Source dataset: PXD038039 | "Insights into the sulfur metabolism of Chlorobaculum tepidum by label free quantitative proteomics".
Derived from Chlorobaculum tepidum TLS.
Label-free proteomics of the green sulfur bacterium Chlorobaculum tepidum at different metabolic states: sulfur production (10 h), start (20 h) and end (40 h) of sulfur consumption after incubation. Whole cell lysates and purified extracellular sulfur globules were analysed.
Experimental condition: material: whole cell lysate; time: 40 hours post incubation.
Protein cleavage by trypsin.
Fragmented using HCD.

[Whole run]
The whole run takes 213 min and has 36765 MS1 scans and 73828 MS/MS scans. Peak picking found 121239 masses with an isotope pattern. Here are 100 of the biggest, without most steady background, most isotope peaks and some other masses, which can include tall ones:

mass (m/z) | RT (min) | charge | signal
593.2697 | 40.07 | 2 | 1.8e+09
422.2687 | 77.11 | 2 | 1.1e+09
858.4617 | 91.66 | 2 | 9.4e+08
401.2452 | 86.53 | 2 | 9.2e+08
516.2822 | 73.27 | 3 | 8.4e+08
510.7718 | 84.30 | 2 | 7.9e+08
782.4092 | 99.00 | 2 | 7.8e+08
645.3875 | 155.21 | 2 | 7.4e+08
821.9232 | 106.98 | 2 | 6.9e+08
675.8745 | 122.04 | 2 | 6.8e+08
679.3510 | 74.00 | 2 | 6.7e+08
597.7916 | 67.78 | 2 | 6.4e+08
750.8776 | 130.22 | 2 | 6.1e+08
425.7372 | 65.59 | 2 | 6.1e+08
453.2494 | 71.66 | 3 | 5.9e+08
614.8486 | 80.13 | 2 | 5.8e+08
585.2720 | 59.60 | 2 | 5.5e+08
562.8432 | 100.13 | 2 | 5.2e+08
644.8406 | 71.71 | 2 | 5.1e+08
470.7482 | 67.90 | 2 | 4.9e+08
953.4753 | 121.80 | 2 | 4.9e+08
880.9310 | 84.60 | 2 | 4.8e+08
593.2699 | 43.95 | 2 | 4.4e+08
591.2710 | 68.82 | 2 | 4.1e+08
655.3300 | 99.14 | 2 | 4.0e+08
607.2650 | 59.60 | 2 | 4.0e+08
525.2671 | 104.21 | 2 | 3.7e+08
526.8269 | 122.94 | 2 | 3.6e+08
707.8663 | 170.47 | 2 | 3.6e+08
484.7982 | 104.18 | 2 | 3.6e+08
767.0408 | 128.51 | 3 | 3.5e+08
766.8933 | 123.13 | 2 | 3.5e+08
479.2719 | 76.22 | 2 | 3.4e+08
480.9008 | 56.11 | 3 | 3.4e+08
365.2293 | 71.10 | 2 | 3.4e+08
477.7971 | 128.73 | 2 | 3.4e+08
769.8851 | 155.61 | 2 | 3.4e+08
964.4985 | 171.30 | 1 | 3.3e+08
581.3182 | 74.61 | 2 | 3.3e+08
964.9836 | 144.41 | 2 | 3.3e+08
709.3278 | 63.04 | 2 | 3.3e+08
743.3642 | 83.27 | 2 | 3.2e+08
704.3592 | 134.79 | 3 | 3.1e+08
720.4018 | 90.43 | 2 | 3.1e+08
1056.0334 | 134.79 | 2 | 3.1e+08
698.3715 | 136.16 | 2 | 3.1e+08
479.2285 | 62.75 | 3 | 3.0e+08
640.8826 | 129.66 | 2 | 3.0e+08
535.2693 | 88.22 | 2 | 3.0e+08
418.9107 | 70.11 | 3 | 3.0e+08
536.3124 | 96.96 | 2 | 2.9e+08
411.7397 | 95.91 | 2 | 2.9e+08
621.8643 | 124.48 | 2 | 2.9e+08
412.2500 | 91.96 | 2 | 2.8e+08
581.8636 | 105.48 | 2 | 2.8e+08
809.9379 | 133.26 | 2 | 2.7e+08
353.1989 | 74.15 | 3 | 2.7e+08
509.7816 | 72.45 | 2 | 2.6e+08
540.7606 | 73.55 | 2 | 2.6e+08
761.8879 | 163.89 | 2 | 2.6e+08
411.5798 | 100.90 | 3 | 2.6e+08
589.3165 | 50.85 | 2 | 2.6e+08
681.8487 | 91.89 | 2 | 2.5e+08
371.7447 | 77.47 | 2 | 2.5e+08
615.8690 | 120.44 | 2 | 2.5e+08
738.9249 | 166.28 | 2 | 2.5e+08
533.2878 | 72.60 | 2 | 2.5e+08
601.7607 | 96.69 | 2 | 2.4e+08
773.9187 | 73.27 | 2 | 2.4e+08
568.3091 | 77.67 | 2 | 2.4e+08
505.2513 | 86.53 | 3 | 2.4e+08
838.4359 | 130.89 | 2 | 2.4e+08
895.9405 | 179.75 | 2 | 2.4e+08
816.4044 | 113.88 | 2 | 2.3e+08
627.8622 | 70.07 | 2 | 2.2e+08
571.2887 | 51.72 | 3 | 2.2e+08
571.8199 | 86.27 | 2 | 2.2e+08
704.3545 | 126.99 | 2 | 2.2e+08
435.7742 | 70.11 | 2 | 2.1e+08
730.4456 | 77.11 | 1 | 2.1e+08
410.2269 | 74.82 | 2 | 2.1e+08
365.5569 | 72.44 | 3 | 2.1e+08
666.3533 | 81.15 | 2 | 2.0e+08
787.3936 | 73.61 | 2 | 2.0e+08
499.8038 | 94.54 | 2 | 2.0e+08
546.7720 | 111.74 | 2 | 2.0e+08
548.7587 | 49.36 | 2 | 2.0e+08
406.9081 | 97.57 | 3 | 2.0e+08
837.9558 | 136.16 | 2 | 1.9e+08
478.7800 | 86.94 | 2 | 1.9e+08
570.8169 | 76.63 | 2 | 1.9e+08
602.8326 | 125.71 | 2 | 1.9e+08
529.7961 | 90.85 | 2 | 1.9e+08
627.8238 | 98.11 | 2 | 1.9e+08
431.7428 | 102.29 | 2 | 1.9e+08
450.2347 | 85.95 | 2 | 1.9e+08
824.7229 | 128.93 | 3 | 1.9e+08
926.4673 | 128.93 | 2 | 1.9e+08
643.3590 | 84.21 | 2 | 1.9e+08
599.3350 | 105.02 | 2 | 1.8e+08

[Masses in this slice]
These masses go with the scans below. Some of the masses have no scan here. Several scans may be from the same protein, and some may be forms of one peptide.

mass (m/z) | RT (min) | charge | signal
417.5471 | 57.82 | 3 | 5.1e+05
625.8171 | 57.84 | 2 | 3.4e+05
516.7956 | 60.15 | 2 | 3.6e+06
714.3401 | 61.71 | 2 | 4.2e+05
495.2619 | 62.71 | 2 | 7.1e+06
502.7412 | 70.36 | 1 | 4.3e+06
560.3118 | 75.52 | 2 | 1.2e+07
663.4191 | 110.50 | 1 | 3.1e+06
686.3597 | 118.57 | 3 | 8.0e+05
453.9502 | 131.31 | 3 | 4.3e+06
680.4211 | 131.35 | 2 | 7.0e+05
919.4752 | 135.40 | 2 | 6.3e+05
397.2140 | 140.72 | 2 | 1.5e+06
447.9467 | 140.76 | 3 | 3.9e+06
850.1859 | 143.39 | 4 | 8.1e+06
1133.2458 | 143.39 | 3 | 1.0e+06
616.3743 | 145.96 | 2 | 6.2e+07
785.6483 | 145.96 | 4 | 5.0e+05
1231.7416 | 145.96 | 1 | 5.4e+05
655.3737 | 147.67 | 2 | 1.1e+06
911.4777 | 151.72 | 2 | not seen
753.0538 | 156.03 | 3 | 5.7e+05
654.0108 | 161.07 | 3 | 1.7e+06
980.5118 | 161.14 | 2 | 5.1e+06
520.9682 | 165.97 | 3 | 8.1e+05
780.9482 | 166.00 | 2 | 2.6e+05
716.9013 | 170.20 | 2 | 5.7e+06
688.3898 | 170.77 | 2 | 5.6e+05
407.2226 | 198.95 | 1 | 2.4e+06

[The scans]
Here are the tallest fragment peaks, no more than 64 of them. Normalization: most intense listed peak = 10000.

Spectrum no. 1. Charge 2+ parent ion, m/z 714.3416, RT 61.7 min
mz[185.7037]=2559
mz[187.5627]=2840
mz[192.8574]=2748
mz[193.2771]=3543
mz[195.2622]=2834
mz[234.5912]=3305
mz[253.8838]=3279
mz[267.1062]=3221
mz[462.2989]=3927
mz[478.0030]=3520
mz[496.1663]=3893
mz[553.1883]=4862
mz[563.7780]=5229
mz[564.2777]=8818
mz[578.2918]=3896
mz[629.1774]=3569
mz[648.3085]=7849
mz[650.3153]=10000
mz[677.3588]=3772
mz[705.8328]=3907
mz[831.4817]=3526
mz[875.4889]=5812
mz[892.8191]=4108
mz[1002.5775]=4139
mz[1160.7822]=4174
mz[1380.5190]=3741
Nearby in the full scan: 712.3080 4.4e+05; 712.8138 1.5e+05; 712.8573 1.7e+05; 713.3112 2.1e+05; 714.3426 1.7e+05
Fragment matches: none
Peptide matches: not identified

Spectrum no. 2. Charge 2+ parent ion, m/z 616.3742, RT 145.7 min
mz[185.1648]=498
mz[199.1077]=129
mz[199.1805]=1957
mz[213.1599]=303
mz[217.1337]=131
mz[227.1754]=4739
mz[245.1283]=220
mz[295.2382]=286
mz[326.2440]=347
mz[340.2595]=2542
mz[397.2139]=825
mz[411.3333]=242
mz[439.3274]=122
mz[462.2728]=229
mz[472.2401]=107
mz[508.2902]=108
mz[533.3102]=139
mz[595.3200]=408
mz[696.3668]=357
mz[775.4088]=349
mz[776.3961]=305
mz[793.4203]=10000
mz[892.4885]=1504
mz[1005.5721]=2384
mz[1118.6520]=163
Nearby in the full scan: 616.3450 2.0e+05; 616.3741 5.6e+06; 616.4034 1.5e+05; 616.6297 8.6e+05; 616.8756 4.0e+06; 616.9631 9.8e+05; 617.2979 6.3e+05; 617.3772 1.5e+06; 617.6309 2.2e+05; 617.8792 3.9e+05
Fragment matches: 508.2902 -> y_4, 595.3200 -> y_5 +S, 696.3668 -> y_6 +T, 793.4203 -> y_7 +P, 397.2139 -> y_7++, 892.4885 -> y_8 +V, 1005.5721 -> y_9 +L, 1118.6520 -> y_10 +L, 227.1754 -> b_2 +IL, 340.2595 -> b_3 +L, 439.3274 -> b_4 +V, 775.4088 -> y_7-H2O, 776.3961 -> y_7-NH3, 199.1805 -> a_2, 411.3333 -> a_4, 185.1648 -> int(LV-CO), 199.1077 -> int(PT), 213.1599 -> int(LV), 326.2440 -> int(LLV), 472.2401 -> int(PTSSV)
Peptide matches:
1. ILLVPTSSVFR, probability 99%

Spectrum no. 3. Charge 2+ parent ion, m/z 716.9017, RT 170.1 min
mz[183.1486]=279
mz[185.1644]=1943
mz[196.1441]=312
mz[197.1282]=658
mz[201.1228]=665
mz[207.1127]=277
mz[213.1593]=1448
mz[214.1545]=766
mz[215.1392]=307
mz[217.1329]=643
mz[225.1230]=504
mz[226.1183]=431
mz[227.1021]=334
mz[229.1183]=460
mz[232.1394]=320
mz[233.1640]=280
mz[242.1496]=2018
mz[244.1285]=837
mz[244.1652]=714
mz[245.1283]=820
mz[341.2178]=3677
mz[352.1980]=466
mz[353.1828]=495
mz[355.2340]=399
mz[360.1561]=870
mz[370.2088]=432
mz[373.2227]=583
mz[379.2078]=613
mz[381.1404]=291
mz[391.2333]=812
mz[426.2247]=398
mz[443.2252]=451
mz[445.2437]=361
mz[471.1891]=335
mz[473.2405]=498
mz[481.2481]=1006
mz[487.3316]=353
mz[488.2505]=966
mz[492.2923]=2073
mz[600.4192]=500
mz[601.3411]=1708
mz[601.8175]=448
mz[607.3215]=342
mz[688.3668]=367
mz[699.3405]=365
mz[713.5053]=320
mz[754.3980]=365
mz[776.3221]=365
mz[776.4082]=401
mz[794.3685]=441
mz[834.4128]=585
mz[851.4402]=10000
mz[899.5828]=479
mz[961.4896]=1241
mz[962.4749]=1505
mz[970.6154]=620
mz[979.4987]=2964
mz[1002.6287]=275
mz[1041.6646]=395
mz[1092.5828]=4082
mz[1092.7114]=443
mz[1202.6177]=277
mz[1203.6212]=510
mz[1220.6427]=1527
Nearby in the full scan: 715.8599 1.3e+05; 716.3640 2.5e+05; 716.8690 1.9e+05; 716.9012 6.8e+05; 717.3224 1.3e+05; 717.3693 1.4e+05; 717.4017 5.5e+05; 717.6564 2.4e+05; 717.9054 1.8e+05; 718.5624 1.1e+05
Fragment matches: 232.1394 -> y_2 +RG, 379.2078 -> y_3 +F, 492.2923 -> y_4 +I, 607.3215 -> y_5 +D, 851.4402 -> y_7 +PF, 426.2247 -> y_7++, 979.4987 -> y_8 +Q, 1092.5828 -> y_9 +I, 1220.6427 -> y_10 +Q, 213.1593 -> b_2 +VL, 341.2178 -> b_3 +Q, 834.4128 -> y_7-NH3, 961.4896 -> y_8-H2O, 962.4749 -> y_8-NH3, 481.2481 -> y_8-H2O++, 1203.6212 -> y_10-NH3, 601.8175 -> y_10-H2O++, 185.1644 -> a_2, 201.1228 -> int(DI-CO), 214.1545 -> int(LQ-CO), 217.1329 -> int(PF-CO), 226.1183 -> int(QP), 229.1183 -> int(DI), 242.1496 -> int(LQ), 245.1283 -> int(PF), 355.2340 -> int(LQI), 360.1561 -> int(PFD), 370.2088 -> int(QIQ), 473.2405 -> int(PFDI), 776.4082 -> int(PFDIFR)
Peptide matches:
1. VLQIQPFDIFRG, probability 99%
Probable second peptide in the scan: AM[+15.9949]PGFDVYRPADANETAAAWLLALKR, charge 4, m/z 716.62; its peaks: 487.3316 -> y_4, 600.4192 -> y_5, 713.5053 -> y_6, 899.5828 -> y_7, 970.6154 -> y_8

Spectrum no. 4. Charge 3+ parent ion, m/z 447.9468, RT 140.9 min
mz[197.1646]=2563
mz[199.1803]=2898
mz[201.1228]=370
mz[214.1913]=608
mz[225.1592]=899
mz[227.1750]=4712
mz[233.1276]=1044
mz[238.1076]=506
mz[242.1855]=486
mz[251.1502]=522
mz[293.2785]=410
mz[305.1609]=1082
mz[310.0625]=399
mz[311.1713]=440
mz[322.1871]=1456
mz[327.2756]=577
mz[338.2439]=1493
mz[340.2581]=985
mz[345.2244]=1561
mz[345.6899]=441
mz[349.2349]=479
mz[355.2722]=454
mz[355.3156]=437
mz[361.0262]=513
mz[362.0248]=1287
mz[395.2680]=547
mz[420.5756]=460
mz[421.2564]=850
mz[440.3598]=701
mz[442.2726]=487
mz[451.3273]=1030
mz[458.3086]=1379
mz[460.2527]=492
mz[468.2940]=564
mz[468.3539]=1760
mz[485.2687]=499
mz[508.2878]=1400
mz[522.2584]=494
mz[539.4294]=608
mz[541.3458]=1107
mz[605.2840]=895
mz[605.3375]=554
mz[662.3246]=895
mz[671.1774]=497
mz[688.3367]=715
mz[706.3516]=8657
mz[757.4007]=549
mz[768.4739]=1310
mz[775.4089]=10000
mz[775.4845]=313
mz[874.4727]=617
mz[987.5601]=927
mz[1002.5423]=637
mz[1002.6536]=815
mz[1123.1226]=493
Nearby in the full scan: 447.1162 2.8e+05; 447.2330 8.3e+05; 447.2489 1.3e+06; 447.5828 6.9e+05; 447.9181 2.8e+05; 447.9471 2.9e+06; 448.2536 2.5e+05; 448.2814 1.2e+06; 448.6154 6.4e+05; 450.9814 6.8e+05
Fragment matches: 322.1871 -> y_2 +FR, 421.2564 -> y_3 +V, 508.2878 -> y_4 +S, 775.4089 -> y_7 +PT[-18.0106]S, 874.4727 -> y_8 +V, 987.5601 -> y_9 +L, 242.1855 -> b_2 +KI, 355.2722 -> b_3 +L, 468.3539 -> b_4 +L, 305.1609 -> y_2-NH3, 757.4007 -> y_7-H2O, 225.1592 -> b_2-NH3, 338.2439 -> b_3-NH3, 451.3273 -> b_4-NH3, 214.1913 -> a_2, 327.2756 -> a_3, 440.3598 -> a_4, 442.2726 -> parent-NH3+++, 340.2581 -> int(ILL)
Peptide matches:
1. KILLVPT[-18.0106]SSVFR, probability 55%
2. KILLVPTS[-18.0106]SVFR, probability 30%

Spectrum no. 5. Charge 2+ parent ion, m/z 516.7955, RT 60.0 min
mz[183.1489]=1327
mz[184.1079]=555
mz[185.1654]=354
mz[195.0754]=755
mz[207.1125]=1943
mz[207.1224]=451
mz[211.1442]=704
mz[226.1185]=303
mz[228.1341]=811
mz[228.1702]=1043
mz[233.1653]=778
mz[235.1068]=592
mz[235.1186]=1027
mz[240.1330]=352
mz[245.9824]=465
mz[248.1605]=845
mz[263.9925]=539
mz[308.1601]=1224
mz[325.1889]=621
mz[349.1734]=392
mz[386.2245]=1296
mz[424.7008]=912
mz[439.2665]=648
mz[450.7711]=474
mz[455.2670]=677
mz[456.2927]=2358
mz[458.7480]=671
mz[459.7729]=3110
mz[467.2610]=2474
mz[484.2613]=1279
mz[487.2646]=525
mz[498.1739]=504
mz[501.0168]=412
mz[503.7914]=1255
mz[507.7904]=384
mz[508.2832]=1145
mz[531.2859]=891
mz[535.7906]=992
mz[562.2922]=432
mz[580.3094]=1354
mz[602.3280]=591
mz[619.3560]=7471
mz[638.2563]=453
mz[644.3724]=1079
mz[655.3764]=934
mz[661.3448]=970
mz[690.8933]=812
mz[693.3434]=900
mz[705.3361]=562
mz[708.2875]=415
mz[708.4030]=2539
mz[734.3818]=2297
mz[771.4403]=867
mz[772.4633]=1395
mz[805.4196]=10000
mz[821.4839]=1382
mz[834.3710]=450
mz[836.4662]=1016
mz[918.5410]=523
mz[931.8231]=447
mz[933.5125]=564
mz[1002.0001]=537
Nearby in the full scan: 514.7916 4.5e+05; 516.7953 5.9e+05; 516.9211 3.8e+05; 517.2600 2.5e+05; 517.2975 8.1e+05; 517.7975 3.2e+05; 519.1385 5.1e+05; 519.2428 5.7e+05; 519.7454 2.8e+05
Fragment matches: 456.2927 -> y_4, 619.3560 -> y_5 +Y, 734.3818 -> y_6 +D, 805.4196 -> y_7 +A, 933.5125 -> y_8 +K, 467.2610 -> y_8++, 228.1702 -> b_2 +VK, 439.2665 -> y_4-NH3, 602.3280 -> y_5-NH3, 458.7480 -> y_8-NH3++, 211.1442 -> b_2-NH3, 507.7904 -> parent-H2O++, 508.2832 -> parent-NH3++
Peptide matches:
1. VKADYPLAR, probability 99%

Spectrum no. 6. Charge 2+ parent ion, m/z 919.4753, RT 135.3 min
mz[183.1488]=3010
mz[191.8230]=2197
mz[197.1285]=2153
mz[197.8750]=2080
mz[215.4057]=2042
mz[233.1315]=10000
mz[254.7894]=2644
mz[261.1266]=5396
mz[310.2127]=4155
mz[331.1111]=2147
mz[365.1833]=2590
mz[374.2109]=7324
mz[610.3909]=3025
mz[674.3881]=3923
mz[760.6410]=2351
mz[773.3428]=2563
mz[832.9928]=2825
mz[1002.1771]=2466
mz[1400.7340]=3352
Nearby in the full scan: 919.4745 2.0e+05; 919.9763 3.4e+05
Fragment matches: 365.1833 -> y_3 +AM[+15.9949]K, 674.3881 -> y_6 +PVL, 261.1266 -> b_2 +M[+15.9949]I, 374.2109 -> b_3 +L, 610.3909 -> y_6-CH4SO, 1400.7340 -> y_13-CH4SO, 197.1285 -> b_2-CH4SO, 310.2127 -> b_3-CH4SO, 233.1315 -> a_2
Peptide matches:
1. M[+15.9949]ILPINTYSDPVLAM[+15.9949]K, probability 90%

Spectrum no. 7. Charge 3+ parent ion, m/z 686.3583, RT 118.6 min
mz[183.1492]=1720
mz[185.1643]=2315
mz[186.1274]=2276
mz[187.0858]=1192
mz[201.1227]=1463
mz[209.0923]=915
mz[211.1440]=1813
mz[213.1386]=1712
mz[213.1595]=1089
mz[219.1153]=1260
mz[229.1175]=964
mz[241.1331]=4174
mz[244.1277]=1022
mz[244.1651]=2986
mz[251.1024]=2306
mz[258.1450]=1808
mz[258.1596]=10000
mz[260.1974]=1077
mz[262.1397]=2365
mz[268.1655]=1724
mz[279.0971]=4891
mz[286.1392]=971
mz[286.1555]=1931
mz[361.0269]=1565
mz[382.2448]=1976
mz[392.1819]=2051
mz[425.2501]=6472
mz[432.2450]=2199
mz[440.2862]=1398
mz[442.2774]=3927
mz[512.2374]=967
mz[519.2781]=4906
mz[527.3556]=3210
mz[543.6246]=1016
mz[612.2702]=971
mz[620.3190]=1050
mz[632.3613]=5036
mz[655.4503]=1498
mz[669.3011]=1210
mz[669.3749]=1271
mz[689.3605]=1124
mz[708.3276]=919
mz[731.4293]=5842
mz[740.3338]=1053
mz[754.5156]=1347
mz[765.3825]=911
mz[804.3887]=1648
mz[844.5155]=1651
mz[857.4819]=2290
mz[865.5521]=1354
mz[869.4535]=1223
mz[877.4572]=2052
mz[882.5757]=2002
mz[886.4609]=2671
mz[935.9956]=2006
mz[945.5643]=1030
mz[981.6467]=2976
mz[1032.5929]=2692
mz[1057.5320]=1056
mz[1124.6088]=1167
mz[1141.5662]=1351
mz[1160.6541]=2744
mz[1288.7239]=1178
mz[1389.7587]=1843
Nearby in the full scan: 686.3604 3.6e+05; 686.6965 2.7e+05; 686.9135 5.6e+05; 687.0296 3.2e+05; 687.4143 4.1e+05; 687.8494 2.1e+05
Fragment matches: 262.1397 -> y_2 +DK, 432.2450 -> y_4 +GL, 519.2781 -> y_5 +S, 632.3613 -> y_6 +L, 731.4293 -> y_7 +V, 844.5155 -> y_8 +I, 945.5643 -> y_9 +T, 1032.5929 -> y_10 +S, 1160.6541 -> y_12 +GA, 1288.7239 -> y_13 +Q, 1389.7587 -> y_14 +T, 886.4609 -> y_18++, 935.9956 -> y_19++ +V, 286.1555 -> b_2 +WV, 244.1277 -> y_2-H2O, 877.4572 -> y_18-H2O++, 258.1596 -> a_2, 258.1450 -> int(LSG), 286.1392 -> int(GLD)
Peptide matches:
1. WVSTGHTQGASTIVLSGLDK, probability 99%

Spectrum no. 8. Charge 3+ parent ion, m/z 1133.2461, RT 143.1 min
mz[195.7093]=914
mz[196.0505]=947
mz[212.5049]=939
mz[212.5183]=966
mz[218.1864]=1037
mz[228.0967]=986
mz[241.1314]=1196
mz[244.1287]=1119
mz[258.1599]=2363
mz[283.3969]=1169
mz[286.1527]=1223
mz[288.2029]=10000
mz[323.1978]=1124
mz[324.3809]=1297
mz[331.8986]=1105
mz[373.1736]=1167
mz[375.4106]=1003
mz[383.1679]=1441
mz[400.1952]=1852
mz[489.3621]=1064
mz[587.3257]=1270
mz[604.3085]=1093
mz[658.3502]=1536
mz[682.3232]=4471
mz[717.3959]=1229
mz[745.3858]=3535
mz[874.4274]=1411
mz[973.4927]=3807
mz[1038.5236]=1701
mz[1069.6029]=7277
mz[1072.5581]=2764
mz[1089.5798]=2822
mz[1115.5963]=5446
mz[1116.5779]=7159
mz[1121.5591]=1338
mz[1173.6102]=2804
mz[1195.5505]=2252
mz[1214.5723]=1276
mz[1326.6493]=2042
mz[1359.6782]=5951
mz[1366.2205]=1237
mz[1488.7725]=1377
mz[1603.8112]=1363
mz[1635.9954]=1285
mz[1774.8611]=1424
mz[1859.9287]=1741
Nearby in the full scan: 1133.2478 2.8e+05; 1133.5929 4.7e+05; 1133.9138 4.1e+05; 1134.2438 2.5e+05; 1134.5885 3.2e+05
Fragment matches: 288.2029 -> y_2 +LR, 658.3502 -> y_6, 745.3858 -> y_7 +S, 874.4274 -> y_8 +E, 973.4927 -> y_9 +V, 1072.5581 -> y_10 +V, 1173.6102 -> y_11 +T, 1359.6782 -> y_13 +GE, 1859.9287 -> y_18, 286.1527 -> b_2 +WV, 1326.6493 -> b_13, 1195.5505 -> b_12-H2O, 1603.8112 -> b_32-NH3++, 258.1599 -> a_2, 244.1287 -> int(DK), 373.1736 -> int(SGLD), 383.1679 -> int(STGH)
Peptide matches:
1. WVSTGHTQGASTIVLSGLDKGETVVESPSADLR, probability 90%

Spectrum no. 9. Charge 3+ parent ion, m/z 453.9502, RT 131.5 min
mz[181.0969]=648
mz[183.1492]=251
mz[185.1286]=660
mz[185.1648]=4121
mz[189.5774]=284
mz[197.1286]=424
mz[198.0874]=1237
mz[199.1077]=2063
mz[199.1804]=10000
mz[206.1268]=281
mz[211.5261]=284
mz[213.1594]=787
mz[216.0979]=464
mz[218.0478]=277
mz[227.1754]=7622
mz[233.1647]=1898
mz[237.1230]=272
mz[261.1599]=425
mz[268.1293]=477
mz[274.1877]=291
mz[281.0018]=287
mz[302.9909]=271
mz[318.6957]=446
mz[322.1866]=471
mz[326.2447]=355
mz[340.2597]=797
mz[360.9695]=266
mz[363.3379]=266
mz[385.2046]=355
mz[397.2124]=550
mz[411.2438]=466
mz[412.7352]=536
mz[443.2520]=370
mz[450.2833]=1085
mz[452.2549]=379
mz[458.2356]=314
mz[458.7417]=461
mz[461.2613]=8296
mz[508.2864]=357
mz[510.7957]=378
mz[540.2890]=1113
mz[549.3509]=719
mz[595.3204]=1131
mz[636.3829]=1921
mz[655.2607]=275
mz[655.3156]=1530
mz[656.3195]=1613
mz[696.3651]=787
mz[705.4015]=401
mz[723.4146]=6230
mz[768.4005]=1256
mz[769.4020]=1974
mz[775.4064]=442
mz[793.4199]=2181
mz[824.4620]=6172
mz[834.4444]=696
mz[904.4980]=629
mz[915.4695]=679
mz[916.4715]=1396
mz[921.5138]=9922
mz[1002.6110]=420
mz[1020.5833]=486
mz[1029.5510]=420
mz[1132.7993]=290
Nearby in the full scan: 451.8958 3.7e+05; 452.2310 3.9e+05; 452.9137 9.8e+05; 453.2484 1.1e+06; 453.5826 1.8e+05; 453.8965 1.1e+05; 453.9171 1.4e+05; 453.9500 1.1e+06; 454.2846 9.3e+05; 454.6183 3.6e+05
Against scan 2, the neutral mass is about 128.09 Da heavier. The peaks in common include scan 2's b_2 and b_3. Moved by the same mass, divided by the ion's charge: that scan's y_4 to 636.3829 (y_5 here), y_5 to 723.4146 (y_6 here), y_6 to 824.4620 (y_7 here), y_7 to 921.5138 (y_8 here), y_7++ to 461.2613 (y_8++ here).
Fragment matches: 450.2833 -> y_3 +FRK, 549.3509 -> y_4 +V, 636.3829 -> y_5 +S, 318.6957 -> y_5++, 723.4146 -> y_6 +S, 824.4620 -> y_7 +T, 412.7352 -> y_7++, 921.5138 -> y_8 +P, 461.2613 -> y_8++, 1020.5833 -> y_9 +V, 510.7957 -> y_9++, 227.1754 -> b_2 +IL, 340.2597 -> b_3 +L, 705.4015 -> y_6-H2O, 452.2549 -> y_8-H2O++, 199.1804 -> a_2, 181.0969 -> int(PT-H2O), 185.1648 -> int(LV-CO), 197.1286 -> int(VP), 199.1077 -> int(PT), 213.1594 -> int(LV), 326.2447 -> int(LLV)
Peptide matches:
1. ILLVPTSSVFRK, probability 99%
Probable second peptide in the scan: GSALLFLDEHVR, charge 3, m/z 452.91; its peaks: 216.0979 -> b_3, 274.1877 -> y_2, 411.2438 -> y_3, 540.2890 -> y_4, 655.3156 -> y_5, 768.4005 -> y_6, 915.4695 -> y_7

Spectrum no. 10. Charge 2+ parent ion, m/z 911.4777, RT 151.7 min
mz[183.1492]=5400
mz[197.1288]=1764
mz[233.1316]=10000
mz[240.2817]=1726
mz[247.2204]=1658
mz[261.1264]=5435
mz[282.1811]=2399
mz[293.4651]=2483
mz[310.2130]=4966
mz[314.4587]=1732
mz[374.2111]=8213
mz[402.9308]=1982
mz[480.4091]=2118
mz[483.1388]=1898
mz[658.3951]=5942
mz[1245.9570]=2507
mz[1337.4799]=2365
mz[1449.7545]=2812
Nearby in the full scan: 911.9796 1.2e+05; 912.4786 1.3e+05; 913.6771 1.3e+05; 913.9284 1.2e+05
Relative to scan 6, this peptide measures about 16.00 Da lighter. Recurring here: that scan's b_2 and b_3. Shifted by that mass: scan 6's y_6 to 658.3951.
Fragment matches: 658.3951 -> y_6, 261.1264 -> b_2 +M[+15.9949]I, 374.2111 -> b_3 +L, 197.1288 -> b_2-CH4SO, 310.2130 -> b_3-CH4SO, 233.1316 -> a_2
Peptide matches:
1. M[+15.9949]ILPINTYSDPVLAMK, probability 60%

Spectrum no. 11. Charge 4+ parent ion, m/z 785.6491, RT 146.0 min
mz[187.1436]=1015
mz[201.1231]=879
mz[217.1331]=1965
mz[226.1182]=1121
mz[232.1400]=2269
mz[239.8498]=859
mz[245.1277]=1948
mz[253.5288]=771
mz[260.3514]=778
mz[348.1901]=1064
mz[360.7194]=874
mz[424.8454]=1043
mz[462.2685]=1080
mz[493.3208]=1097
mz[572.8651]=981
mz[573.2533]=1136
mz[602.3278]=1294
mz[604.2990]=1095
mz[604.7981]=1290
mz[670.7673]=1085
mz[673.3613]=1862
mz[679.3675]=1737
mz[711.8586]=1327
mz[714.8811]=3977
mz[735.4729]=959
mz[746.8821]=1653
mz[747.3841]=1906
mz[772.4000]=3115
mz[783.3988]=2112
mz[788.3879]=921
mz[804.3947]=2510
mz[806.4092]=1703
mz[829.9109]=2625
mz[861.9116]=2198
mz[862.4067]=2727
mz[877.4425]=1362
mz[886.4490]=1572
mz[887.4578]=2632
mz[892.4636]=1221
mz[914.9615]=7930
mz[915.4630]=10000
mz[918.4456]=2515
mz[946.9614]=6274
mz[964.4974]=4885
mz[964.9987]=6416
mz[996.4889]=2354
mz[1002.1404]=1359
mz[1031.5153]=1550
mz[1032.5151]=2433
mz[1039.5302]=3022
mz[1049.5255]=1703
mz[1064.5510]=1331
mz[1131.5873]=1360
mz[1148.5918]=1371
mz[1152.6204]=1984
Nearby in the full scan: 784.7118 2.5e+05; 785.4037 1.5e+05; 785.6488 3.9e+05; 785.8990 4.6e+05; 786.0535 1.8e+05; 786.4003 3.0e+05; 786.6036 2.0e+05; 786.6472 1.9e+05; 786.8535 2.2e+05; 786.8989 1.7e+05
Fragment matches: 232.1400 -> y_2 +GR, 604.2990 -> y_10++, 746.8821 -> y_13++ +ATL, 804.3947 -> y_14++ +D, 861.9116 -> y_15++ +D, 918.4456 -> y_16++ +L, 946.9614 -> y_17++ +G, 996.4889 -> y_18++ +V, 806.4092 -> b_7, 877.4425 -> b_8 +A, 1049.5255 -> b_10 +AT, 1148.5918 -> b_11 +V, 783.3988 -> y_7-CH4SO, 714.8811 -> y_13-CH4SO++, 772.4000 -> y_14-CH4SO++, 829.9109 -> y_15-CH4SO++, 886.4490 -> y_16-CH4SO++, 914.9615 -> y_17-CH4SO++, 964.4974 -> y_18-CH4SO++, 788.3879 -> b_7-H2O, 1031.5153 -> b_10-H2O, 604.7981 -> y_10++ isotope, 747.3841 -> y_13++ isotope, 862.4067 -> y_15++ isotope, 915.4630 -> y_17-CH4SO++ isotope, 964.9987 -> y_18-CH4SO++ isotope
Peptide matches:
1. LKDGTYQAATVVGLDDATLFGRPEM[+15.9949]LEGR, probability 90%
Probable second peptide in the scan: IAYAIFQGLQQYR, charge 2, m/z 785.92; its peaks: 348.1901 -> b_3, 892.4636 -> y_7, 1039.5302 -> y_8, 1152.6204 -> y_9

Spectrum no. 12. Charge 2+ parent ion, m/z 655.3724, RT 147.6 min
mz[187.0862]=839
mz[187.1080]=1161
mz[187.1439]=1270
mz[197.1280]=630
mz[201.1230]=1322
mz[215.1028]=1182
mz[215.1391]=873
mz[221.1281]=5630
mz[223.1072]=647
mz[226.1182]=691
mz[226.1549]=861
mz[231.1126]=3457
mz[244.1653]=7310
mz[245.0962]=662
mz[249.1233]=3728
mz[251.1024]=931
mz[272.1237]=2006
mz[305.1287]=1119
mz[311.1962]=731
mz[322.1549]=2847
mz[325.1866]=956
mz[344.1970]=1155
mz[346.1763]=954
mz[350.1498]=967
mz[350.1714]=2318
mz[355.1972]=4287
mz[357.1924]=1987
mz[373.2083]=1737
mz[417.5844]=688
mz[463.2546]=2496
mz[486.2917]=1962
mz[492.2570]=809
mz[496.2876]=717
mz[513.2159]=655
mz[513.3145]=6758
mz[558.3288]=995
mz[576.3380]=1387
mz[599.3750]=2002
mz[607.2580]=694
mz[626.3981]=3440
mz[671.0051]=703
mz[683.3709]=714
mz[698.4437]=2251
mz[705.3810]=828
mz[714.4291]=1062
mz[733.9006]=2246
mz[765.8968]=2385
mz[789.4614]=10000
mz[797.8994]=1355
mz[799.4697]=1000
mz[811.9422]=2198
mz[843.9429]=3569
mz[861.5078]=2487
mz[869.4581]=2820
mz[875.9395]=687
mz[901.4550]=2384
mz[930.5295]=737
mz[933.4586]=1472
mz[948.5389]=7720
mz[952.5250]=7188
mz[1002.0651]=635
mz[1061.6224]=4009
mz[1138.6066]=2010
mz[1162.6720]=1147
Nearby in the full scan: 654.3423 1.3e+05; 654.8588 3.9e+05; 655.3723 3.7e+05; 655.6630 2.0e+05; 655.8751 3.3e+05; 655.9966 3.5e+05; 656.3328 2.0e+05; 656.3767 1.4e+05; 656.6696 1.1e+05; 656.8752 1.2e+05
Fragment matches: 244.1653 -> y_2 +PK, 373.2083 -> y_3 +E, 486.2917 -> y_4 +I, 599.3750 -> y_5 +L, 698.4437 -> y_6 +V, 861.5078 -> y_7 +Y, 948.5389 -> y_8 +S, 1061.6224 -> y_9 +I, 1162.6720 -> y_10 +T, 249.1233 -> b_2 +FT, 226.1549 -> y_2-H2O, 355.1972 -> y_3-H2O, 930.5295 -> y_8-H2O, 231.1126 -> b_2-H2O, 344.1970 -> b_3-H2O, 221.1281 -> a_2, 350.1714 -> int(SYV), 463.2546 -> int(ISYV)
Peptide matches:
1. FTISYVLIEPK, probability 99%
Probable second peptide in the scan: AVWYYLPQIR, charge 2, m/z 654.86; its peaks: 357.1924 -> b_3, 513.3145 -> y_4, 626.3981 -> y_5, 789.4614 -> y_6, 952.5250 -> y_7, 1138.6066 -> y_8

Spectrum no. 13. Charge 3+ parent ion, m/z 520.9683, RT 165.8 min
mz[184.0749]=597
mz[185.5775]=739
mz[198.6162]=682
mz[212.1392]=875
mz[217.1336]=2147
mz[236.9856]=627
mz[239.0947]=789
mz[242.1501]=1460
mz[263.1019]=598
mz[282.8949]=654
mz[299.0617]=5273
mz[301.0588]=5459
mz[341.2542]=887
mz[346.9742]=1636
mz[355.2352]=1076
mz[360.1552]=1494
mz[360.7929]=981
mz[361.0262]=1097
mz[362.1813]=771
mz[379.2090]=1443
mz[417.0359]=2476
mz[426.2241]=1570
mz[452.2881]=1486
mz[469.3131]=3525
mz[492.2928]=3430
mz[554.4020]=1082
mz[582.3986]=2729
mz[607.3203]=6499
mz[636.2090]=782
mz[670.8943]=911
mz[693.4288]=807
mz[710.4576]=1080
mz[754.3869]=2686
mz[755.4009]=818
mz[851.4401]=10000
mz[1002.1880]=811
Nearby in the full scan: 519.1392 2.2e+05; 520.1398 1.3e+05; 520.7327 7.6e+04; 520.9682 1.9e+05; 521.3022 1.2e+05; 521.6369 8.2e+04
Against scan 3, this peptide measures about 128.09 Da heavier. Shared peaks include scan 3's y_3, y_4, y_5, y_7 and y_7++. Moved by the same mass: that scan's b_2 to 341.2542 (b_3 here), b_3 to 469.3131 (b_4 here).
Fragment matches: 379.2090 -> y_3 +FRG, 492.2928 -> y_4 +I, 607.3203 -> y_5 +D, 754.3869 -> y_6 +F, 851.4401 -> y_7 +P, 426.2241 -> y_7++, 341.2542 -> b_3 +KVL, 469.3131 -> b_4 +Q, 582.3986 -> b_5 +I, 710.4576 -> b_6 +Q, 362.1813 -> y_3-NH3, 452.2881 -> b_4-NH3, 693.4288 -> b_6-NH3, 554.4020 -> a_5, 242.1501 -> int(LQ), 263.1019 -> int(FD), 355.2352 -> int(LQI), 360.1552 -> int(PFD)
Peptide matches:
1. KVLQIQPFDIFRG, probability 99%

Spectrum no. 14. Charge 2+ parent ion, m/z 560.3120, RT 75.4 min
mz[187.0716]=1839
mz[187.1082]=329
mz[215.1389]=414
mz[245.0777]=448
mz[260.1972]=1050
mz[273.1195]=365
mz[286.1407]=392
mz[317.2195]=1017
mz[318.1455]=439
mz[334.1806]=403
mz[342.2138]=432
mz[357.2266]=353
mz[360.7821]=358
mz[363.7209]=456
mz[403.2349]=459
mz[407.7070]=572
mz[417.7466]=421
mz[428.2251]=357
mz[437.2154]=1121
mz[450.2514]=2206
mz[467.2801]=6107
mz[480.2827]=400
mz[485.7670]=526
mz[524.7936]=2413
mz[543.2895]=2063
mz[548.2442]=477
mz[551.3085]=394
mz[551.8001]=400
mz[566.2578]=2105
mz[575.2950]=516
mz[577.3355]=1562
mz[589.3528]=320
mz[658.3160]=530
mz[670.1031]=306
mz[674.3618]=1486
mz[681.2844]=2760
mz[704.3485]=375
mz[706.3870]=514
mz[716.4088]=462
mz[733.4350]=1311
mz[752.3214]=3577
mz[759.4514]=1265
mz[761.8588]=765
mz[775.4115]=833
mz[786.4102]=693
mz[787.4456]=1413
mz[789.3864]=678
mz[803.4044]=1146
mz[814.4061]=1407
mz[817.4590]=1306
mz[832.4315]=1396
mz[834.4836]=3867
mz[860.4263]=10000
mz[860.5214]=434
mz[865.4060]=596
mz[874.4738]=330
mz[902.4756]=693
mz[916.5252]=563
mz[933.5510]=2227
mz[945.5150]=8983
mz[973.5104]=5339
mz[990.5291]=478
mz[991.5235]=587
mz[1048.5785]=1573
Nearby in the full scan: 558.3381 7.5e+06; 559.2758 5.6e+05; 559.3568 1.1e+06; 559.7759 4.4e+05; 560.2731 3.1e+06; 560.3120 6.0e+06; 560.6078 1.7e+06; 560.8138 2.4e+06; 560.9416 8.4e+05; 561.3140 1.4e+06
Fragment matches: 260.1972 -> y_2 +LK, 733.4350 -> y_6, 834.4836 -> y_7 +T, 417.7466 -> y_7++, 933.5510 -> y_8 +V, 467.2801 -> y_8++, 187.0716 -> b_2 +GE, 286.1407 -> b_3 +V, 860.4263 -> b_8, 973.5104 -> b_9 +L, 716.4088 -> y_6-NH3, 817.4590 -> y_7-NH3, 916.5252 -> y_8-NH3, 832.4315 -> a_8, 945.5150 -> a_9, 551.3085 -> parent-H2O++, 551.8001 -> parent-NH3++
Peptide matches:
1. GEVTM[+15.9949]RAVLK, probability 25%
2. GEVTM[+15.9949]RALVK, probability 25%
Probable second peptide in the scan: GVDRKEEIADEFDR, charge 3, m/z 560.27; its peaks: 428.2251 -> b_4, 437.2154 -> y_3, 566.2578 -> y_4, 681.2844 -> y_5, 752.3214 -> y_6, 814.4061 -> b_7, 865.4060 -> y_7

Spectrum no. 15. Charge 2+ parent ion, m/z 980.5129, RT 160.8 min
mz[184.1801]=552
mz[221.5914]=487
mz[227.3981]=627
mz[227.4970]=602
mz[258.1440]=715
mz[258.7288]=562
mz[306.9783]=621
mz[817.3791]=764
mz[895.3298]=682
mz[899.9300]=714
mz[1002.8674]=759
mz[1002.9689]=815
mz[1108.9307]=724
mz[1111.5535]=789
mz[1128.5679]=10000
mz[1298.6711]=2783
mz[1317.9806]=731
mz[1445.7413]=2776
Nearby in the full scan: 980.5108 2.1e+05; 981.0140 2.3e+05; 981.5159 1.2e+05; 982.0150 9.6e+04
Fragment matches: 817.3791 -> y_6, 1128.5679 -> y_9 +PTL, 1298.6711 -> y_11 +GI, 1445.7413 -> y_12 +F, 258.1440 -> b_3 +VAS
Peptide matches:
1. VASSGLFGIPTLYTTYNR, probability 90%

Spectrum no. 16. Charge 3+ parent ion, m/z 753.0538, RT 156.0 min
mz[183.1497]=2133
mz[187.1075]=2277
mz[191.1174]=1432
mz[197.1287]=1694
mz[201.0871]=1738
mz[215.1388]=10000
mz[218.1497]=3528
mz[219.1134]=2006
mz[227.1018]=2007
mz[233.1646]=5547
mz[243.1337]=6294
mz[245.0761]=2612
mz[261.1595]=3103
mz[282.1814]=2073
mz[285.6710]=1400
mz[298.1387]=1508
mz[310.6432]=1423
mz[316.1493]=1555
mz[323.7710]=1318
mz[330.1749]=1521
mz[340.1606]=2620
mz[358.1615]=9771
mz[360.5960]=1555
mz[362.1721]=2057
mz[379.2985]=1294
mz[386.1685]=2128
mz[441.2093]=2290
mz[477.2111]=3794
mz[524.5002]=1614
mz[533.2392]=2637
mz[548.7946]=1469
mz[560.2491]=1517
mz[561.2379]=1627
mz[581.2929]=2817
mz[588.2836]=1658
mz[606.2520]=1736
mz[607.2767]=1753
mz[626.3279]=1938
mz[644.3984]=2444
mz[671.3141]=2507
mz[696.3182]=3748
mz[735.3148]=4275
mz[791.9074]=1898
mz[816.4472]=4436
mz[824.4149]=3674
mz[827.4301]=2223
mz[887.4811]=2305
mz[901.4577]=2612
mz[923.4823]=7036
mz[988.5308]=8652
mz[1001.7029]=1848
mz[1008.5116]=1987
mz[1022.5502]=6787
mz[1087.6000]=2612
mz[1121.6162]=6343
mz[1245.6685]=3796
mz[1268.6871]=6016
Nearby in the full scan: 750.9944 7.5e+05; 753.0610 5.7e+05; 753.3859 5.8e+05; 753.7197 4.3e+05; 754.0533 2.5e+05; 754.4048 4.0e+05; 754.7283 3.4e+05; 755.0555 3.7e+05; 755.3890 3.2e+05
Fragment matches: 218.1497 -> y_2 +AK, 581.2929 -> y_5 +AEY, 696.3182 -> y_6 +D, 824.4149 -> y_7 +K, 923.4823 -> y_8 +V, 1022.5502 -> y_9 +V, 1121.6162 -> y_10 +V, 1268.6871 -> y_11 +F, 791.9074 -> y_14++ +ENA, 827.4301 -> y_15++ +A, 243.1337 -> b_2 +IE, 358.1615 -> b_3 +D, 626.3279 -> y_11-NH3++, 215.1388 -> a_2, 191.1174 -> int(FA-CO), 201.0871 -> int(AE), 219.1134 -> int(FA), 245.0761 -> int(ED), 362.1721 -> int(DVF), 386.1685 -> int(AENA)
Peptide matches:
1. IEDVFAENAFVVVKDAEYAK, probability 99%
Probable second peptide in the scan: LFGTVTAGDIAEALK, charge 2, m/z 753.41; its peaks: 261.1595 -> b_2, 644.3984 -> y_6, 816.4472 -> y_8, 887.4811 -> y_9, 988.5308 -> y_10, 1087.6000 -> y_11, 1245.6685 -> y_13

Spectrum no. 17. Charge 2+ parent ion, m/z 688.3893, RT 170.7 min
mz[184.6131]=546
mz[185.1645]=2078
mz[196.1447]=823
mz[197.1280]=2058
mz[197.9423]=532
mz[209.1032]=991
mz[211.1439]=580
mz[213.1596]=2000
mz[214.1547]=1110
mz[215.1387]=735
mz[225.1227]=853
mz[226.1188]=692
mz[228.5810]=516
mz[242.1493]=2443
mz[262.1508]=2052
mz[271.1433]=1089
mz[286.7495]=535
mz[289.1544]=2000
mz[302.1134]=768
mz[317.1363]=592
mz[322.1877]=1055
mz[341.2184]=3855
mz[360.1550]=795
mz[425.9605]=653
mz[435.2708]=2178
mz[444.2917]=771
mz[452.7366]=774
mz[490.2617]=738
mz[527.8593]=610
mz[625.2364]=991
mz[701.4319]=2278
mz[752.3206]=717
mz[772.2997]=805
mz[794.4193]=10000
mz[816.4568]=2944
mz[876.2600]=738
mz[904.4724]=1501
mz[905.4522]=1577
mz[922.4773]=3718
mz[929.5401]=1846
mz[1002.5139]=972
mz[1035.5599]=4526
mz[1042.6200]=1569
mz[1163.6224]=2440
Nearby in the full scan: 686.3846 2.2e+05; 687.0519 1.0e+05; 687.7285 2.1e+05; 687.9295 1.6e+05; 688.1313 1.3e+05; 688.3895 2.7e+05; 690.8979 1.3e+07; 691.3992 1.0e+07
Relative to scan 3, the neutral mass is about 57.02 Da lighter. Recurring here: that scan's b_2 and b_3. Moved by the same mass: scan 3's y_3 to 322.1877 (y_2 here), y_4 to 435.2708 (y_3 here), y_7 to 794.4193 (y_6 here), y_8 to 922.4773 (y_7 here), y_9 to 1035.5599 (y_8 here).
Fragment matches: 322.1877 -> y_2 +FR, 435.2708 -> y_3 +I, 794.4193 -> y_6 +PFD, 922.4773 -> y_7 +Q, 1035.5599 -> y_8 +I, 1163.6224 -> y_9 +Q, 213.1596 -> b_2 +VL, 341.2184 -> b_3 +Q, 904.4724 -> y_7-H2O, 905.4522 -> y_7-NH3, 452.7366 -> y_7-H2O++, 185.1645 -> a_2, 214.1547 -> int(LQ-CO), 226.1188 -> int(QP), 242.1493 -> int(LQ), 360.1550 -> int(PFD)
Peptide matches:
1. VLQIQPFDIFR, probability 99%

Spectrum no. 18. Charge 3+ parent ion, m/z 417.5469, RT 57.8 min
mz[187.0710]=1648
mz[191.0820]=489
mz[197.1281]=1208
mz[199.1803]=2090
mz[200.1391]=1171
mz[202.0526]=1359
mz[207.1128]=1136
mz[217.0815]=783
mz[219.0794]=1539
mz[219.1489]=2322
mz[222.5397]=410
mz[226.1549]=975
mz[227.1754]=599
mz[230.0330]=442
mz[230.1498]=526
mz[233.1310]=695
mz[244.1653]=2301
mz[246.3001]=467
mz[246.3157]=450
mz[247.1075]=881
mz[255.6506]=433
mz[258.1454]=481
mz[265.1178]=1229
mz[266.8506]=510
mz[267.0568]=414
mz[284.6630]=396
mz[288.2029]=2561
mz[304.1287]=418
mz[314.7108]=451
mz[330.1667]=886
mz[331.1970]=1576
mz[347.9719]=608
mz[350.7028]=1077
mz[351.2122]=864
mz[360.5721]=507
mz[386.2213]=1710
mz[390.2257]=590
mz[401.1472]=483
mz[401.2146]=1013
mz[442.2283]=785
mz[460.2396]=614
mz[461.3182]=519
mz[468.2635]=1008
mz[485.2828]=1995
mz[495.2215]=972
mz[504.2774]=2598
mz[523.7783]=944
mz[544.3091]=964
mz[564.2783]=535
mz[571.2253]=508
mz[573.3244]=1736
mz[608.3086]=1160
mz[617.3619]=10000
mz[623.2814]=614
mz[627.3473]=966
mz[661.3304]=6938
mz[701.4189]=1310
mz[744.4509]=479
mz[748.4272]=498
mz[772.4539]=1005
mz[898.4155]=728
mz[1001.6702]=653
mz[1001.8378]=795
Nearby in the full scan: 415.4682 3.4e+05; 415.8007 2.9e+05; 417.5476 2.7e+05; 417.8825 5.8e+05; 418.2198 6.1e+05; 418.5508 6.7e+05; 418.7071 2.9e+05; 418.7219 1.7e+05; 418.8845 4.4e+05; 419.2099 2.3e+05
Fragment matches: 244.1653 -> y_2 +PK, 331.1970 -> y_3 +S, 460.2396 -> y_4 +E, 573.3244 -> y_5 +L, 701.4189 -> y_6 +K, 351.2122 -> y_6++, 772.4539 -> y_7 +A, 468.2635 -> y_8++ +Y, 187.0710 -> b_2 +DA, 226.1549 -> y_2-H2O, 442.2283 -> y_4-H2O, 523.7783 -> y_9-H2O++
Peptide matches:
1. DAEYAKLESPK, probability 99%

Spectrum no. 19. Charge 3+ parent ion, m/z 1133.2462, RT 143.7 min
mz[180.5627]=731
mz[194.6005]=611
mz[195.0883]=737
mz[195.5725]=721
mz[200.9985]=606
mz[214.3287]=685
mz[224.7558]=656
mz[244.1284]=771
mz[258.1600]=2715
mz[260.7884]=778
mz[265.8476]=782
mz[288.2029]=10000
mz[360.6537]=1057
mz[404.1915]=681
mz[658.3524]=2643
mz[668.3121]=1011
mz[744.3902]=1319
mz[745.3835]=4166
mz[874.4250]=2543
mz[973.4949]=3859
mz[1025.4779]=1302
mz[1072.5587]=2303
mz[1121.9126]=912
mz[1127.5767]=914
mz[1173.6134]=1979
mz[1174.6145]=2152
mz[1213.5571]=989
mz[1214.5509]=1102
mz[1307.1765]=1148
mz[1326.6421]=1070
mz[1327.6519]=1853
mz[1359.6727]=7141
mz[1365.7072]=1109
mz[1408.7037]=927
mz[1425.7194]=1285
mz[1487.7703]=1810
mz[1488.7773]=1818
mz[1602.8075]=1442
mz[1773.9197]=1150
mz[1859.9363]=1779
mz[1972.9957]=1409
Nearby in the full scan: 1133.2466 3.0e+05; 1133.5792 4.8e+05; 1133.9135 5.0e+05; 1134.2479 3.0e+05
The same precursor as scan 8. Shared peaks include scan 8's y_6, y_7, y_8, y_9, y_10, y_11, y_13 and y_18.
Fragment matches: 288.2029 -> y_2 +LR, 658.3524 -> y_6, 745.3835 -> y_7 +S, 874.4250 -> y_8 +E, 973.4949 -> y_9 +V, 1072.5587 -> y_10 +V, 1173.6134 -> y_11 +T, 1359.6727 -> y_13 +GE, 1487.7703 -> y_14 +K, 744.3902 -> y_14++, 1602.8075 -> y_15 +D, 1859.9363 -> y_18 +SGL, 1365.7072 -> y_27++, 668.3121 -> b_6, 1025.4779 -> b_10, 1213.5571 -> b_12 +ST, 1326.6421 -> b_13 +I, 1425.7194 -> b_14 +V, 258.1600 -> a_2, 1127.5767 -> parent-NH3+++, 195.0883 -> int(GH), 244.1284 -> int(DK), 1174.6145 -> y_11 isotope, 1214.5509 -> b_12 isotope, 1488.7773 -> y_14 isotope
Peptide matches:
1. WVSTGHTQGASTIVLSGLDKGETVVESPSADLR, probability 99%

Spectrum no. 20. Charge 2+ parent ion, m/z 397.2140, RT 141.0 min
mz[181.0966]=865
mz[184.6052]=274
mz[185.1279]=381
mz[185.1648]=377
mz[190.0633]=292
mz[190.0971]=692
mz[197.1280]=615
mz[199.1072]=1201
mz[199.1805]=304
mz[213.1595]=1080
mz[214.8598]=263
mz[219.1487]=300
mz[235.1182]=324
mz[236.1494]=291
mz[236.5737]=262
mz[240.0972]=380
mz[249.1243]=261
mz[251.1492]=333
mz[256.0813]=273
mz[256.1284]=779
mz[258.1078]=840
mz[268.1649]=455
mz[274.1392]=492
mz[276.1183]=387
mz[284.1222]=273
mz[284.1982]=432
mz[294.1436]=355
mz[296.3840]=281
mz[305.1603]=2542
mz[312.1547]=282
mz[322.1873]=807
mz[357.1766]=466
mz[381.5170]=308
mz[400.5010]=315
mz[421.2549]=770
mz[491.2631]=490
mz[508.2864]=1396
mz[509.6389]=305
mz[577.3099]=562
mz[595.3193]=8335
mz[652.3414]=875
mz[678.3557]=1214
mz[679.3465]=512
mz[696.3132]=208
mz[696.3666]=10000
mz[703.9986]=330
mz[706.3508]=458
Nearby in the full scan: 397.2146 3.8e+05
Compared with scan 2, this peptide measures about 438.32 Da lighter. Shared peaks include that scan's y_4, y_5 and y_6.
Fragment matches: 322.1873 -> y_2 +FR, 421.2549 -> y_3 +V, 508.2864 -> y_4 +S, 595.3193 -> y_5 +S, 696.3666 -> y_6 +T, 199.1072 -> b_2 +PT, 305.1603 -> y_2-NH3, 491.2631 -> y_4-NH3, 577.3099 -> y_5-H2O, 678.3557 -> y_6-H2O, 679.3465 -> y_6-NH3, 181.0966 -> b_2-H2O, 256.1284 -> int(SSV-H2O), 258.1078 -> int(TSS-H2O), 274.1392 -> int(SSV), 276.1183 -> int(TSS)
Peptide matches:
1. PTSSVFR, probability 99%

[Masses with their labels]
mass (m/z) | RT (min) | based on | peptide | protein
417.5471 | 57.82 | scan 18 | DAEYAKLESPK | ABC-type export system, membrane protein (Q8KEY1)
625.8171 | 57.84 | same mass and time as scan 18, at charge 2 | DAEYAKLESPK | ABC-type export system, membrane protein (Q8KEY1)
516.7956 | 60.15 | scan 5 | VKADYPLAR | def
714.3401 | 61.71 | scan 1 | unassigned | -
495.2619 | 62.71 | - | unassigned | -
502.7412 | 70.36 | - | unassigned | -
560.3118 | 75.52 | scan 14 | GEVTM[+15.9949]RAVLK (only a guess) | -
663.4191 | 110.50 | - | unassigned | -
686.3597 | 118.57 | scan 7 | WVSTGHTQGASTIVLSGLDK | Multidrug resistance protein MdtA-like C-terminal permuted SH3 domain-containing protein (Q8KAV3)
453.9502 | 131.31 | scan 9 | ILLVPTSSVFRK | Multidrug resistance protein MdtA-like C-terminal permuted SH3 domain-containing protein (Q8KAV3)
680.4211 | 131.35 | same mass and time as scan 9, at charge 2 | ILLVPTSSVFRK | Multidrug resistance protein MdtA-like C-terminal permuted SH3 domain-containing protein (Q8KAV3)
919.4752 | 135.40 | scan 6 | M[+15.9949]ILPINTYSDPVLAM[+15.9949]K | def
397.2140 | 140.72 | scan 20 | PTSSVFR | Multidrug resistance protein MdtA-like C-terminal permuted SH3 domain-containing protein (Q8KAV3)
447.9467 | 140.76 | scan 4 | KILLVPT[-18.0106]SSVFR (site uncertain) | Multidrug resistance protein MdtA-like C-terminal permuted SH3 domain-containing protein (Q8KAV3)
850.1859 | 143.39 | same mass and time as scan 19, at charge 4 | WVSTGHTQGASTIVLSGLDKGETVVESPSADLR | Multidrug resistance protein MdtA-like C-terminal permuted SH3 domain-containing protein (Q8KAV3)
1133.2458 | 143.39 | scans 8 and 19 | WVSTGHTQGASTIVLSGLDKGETVVESPSADLR | Multidrug resistance protein MdtA-like C-terminal permuted SH3 domain-containing protein (Q8KAV3)
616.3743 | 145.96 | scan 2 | ILLVPTSSVFR | Multidrug resistance protein MdtA-like C-terminal permuted SH3 domain-containing protein (Q8KAV3)
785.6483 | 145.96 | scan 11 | LKDGTYQAATVVGLDDATLFGRPEM[+15.9949]LEGR | ABC-type export system, membrane protein (Q8KEY1)
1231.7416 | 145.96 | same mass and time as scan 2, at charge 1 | ILLVPTSSVFR | Multidrug resistance protein MdtA-like C-terminal permuted SH3 domain-containing protein (Q8KAV3)
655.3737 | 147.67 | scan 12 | FTISYVLIEPK | ABC-type export system, membrane protein (Q8KEY1)
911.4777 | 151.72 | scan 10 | M[+15.9949]ILPINTYSDPVLAMK (uncertain) | def, if the peptide is right
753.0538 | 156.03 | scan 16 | IEDVFAENAFVVVKDAEYAK | ABC-type export system, membrane protein (Q8KEY1)
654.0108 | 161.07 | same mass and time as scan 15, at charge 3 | VASSGLFGIPTLYTTYNR | ABC-type export system, membrane protein (Q8KEY1)
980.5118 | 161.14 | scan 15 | VASSGLFGIPTLYTTYNR | ABC-type export system, membrane protein (Q8KEY1)
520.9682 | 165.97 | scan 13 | KVLQIQPFDIFRG | ABC-type export system, membrane protein (Q8KEY1)
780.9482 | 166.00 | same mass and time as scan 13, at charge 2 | KVLQIQPFDIFRG | ABC-type export system, membrane protein (Q8KEY1)
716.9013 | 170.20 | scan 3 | VLQIQPFDIFRG | ABC-type export system, membrane protein (Q8KEY1)
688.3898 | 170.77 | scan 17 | VLQIQPFDIFR | ABC-type export system, membrane protein (Q8KEY1)
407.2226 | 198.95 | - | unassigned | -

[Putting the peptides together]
- Scans 2, 4, 7, 8, 9, 19 and 20: 6 peptides of Multidrug resistance protein MdtA-like C-terminal permuted SH3 domain-containing protein (CT2048, Q8KAV3). These scans cover residues 88-100 and 119-151 of its 172 residues.
- Scans 3, 11, 12, 13, 15, 16, 17 and 18: 8 peptides of ABC-type export system, membrane protein (CT0551, Q8KEY1). These scans cover residues 109-162, 182-199, 209-219 and 372-384 of its 384 residues.
- Scans 5 and 6: 2 peptides of Peptide deformylase (def, Q8KCG7). These scans cover residues 1-16 and 170-178 of its 187 residues. Scan 10 may belong here too.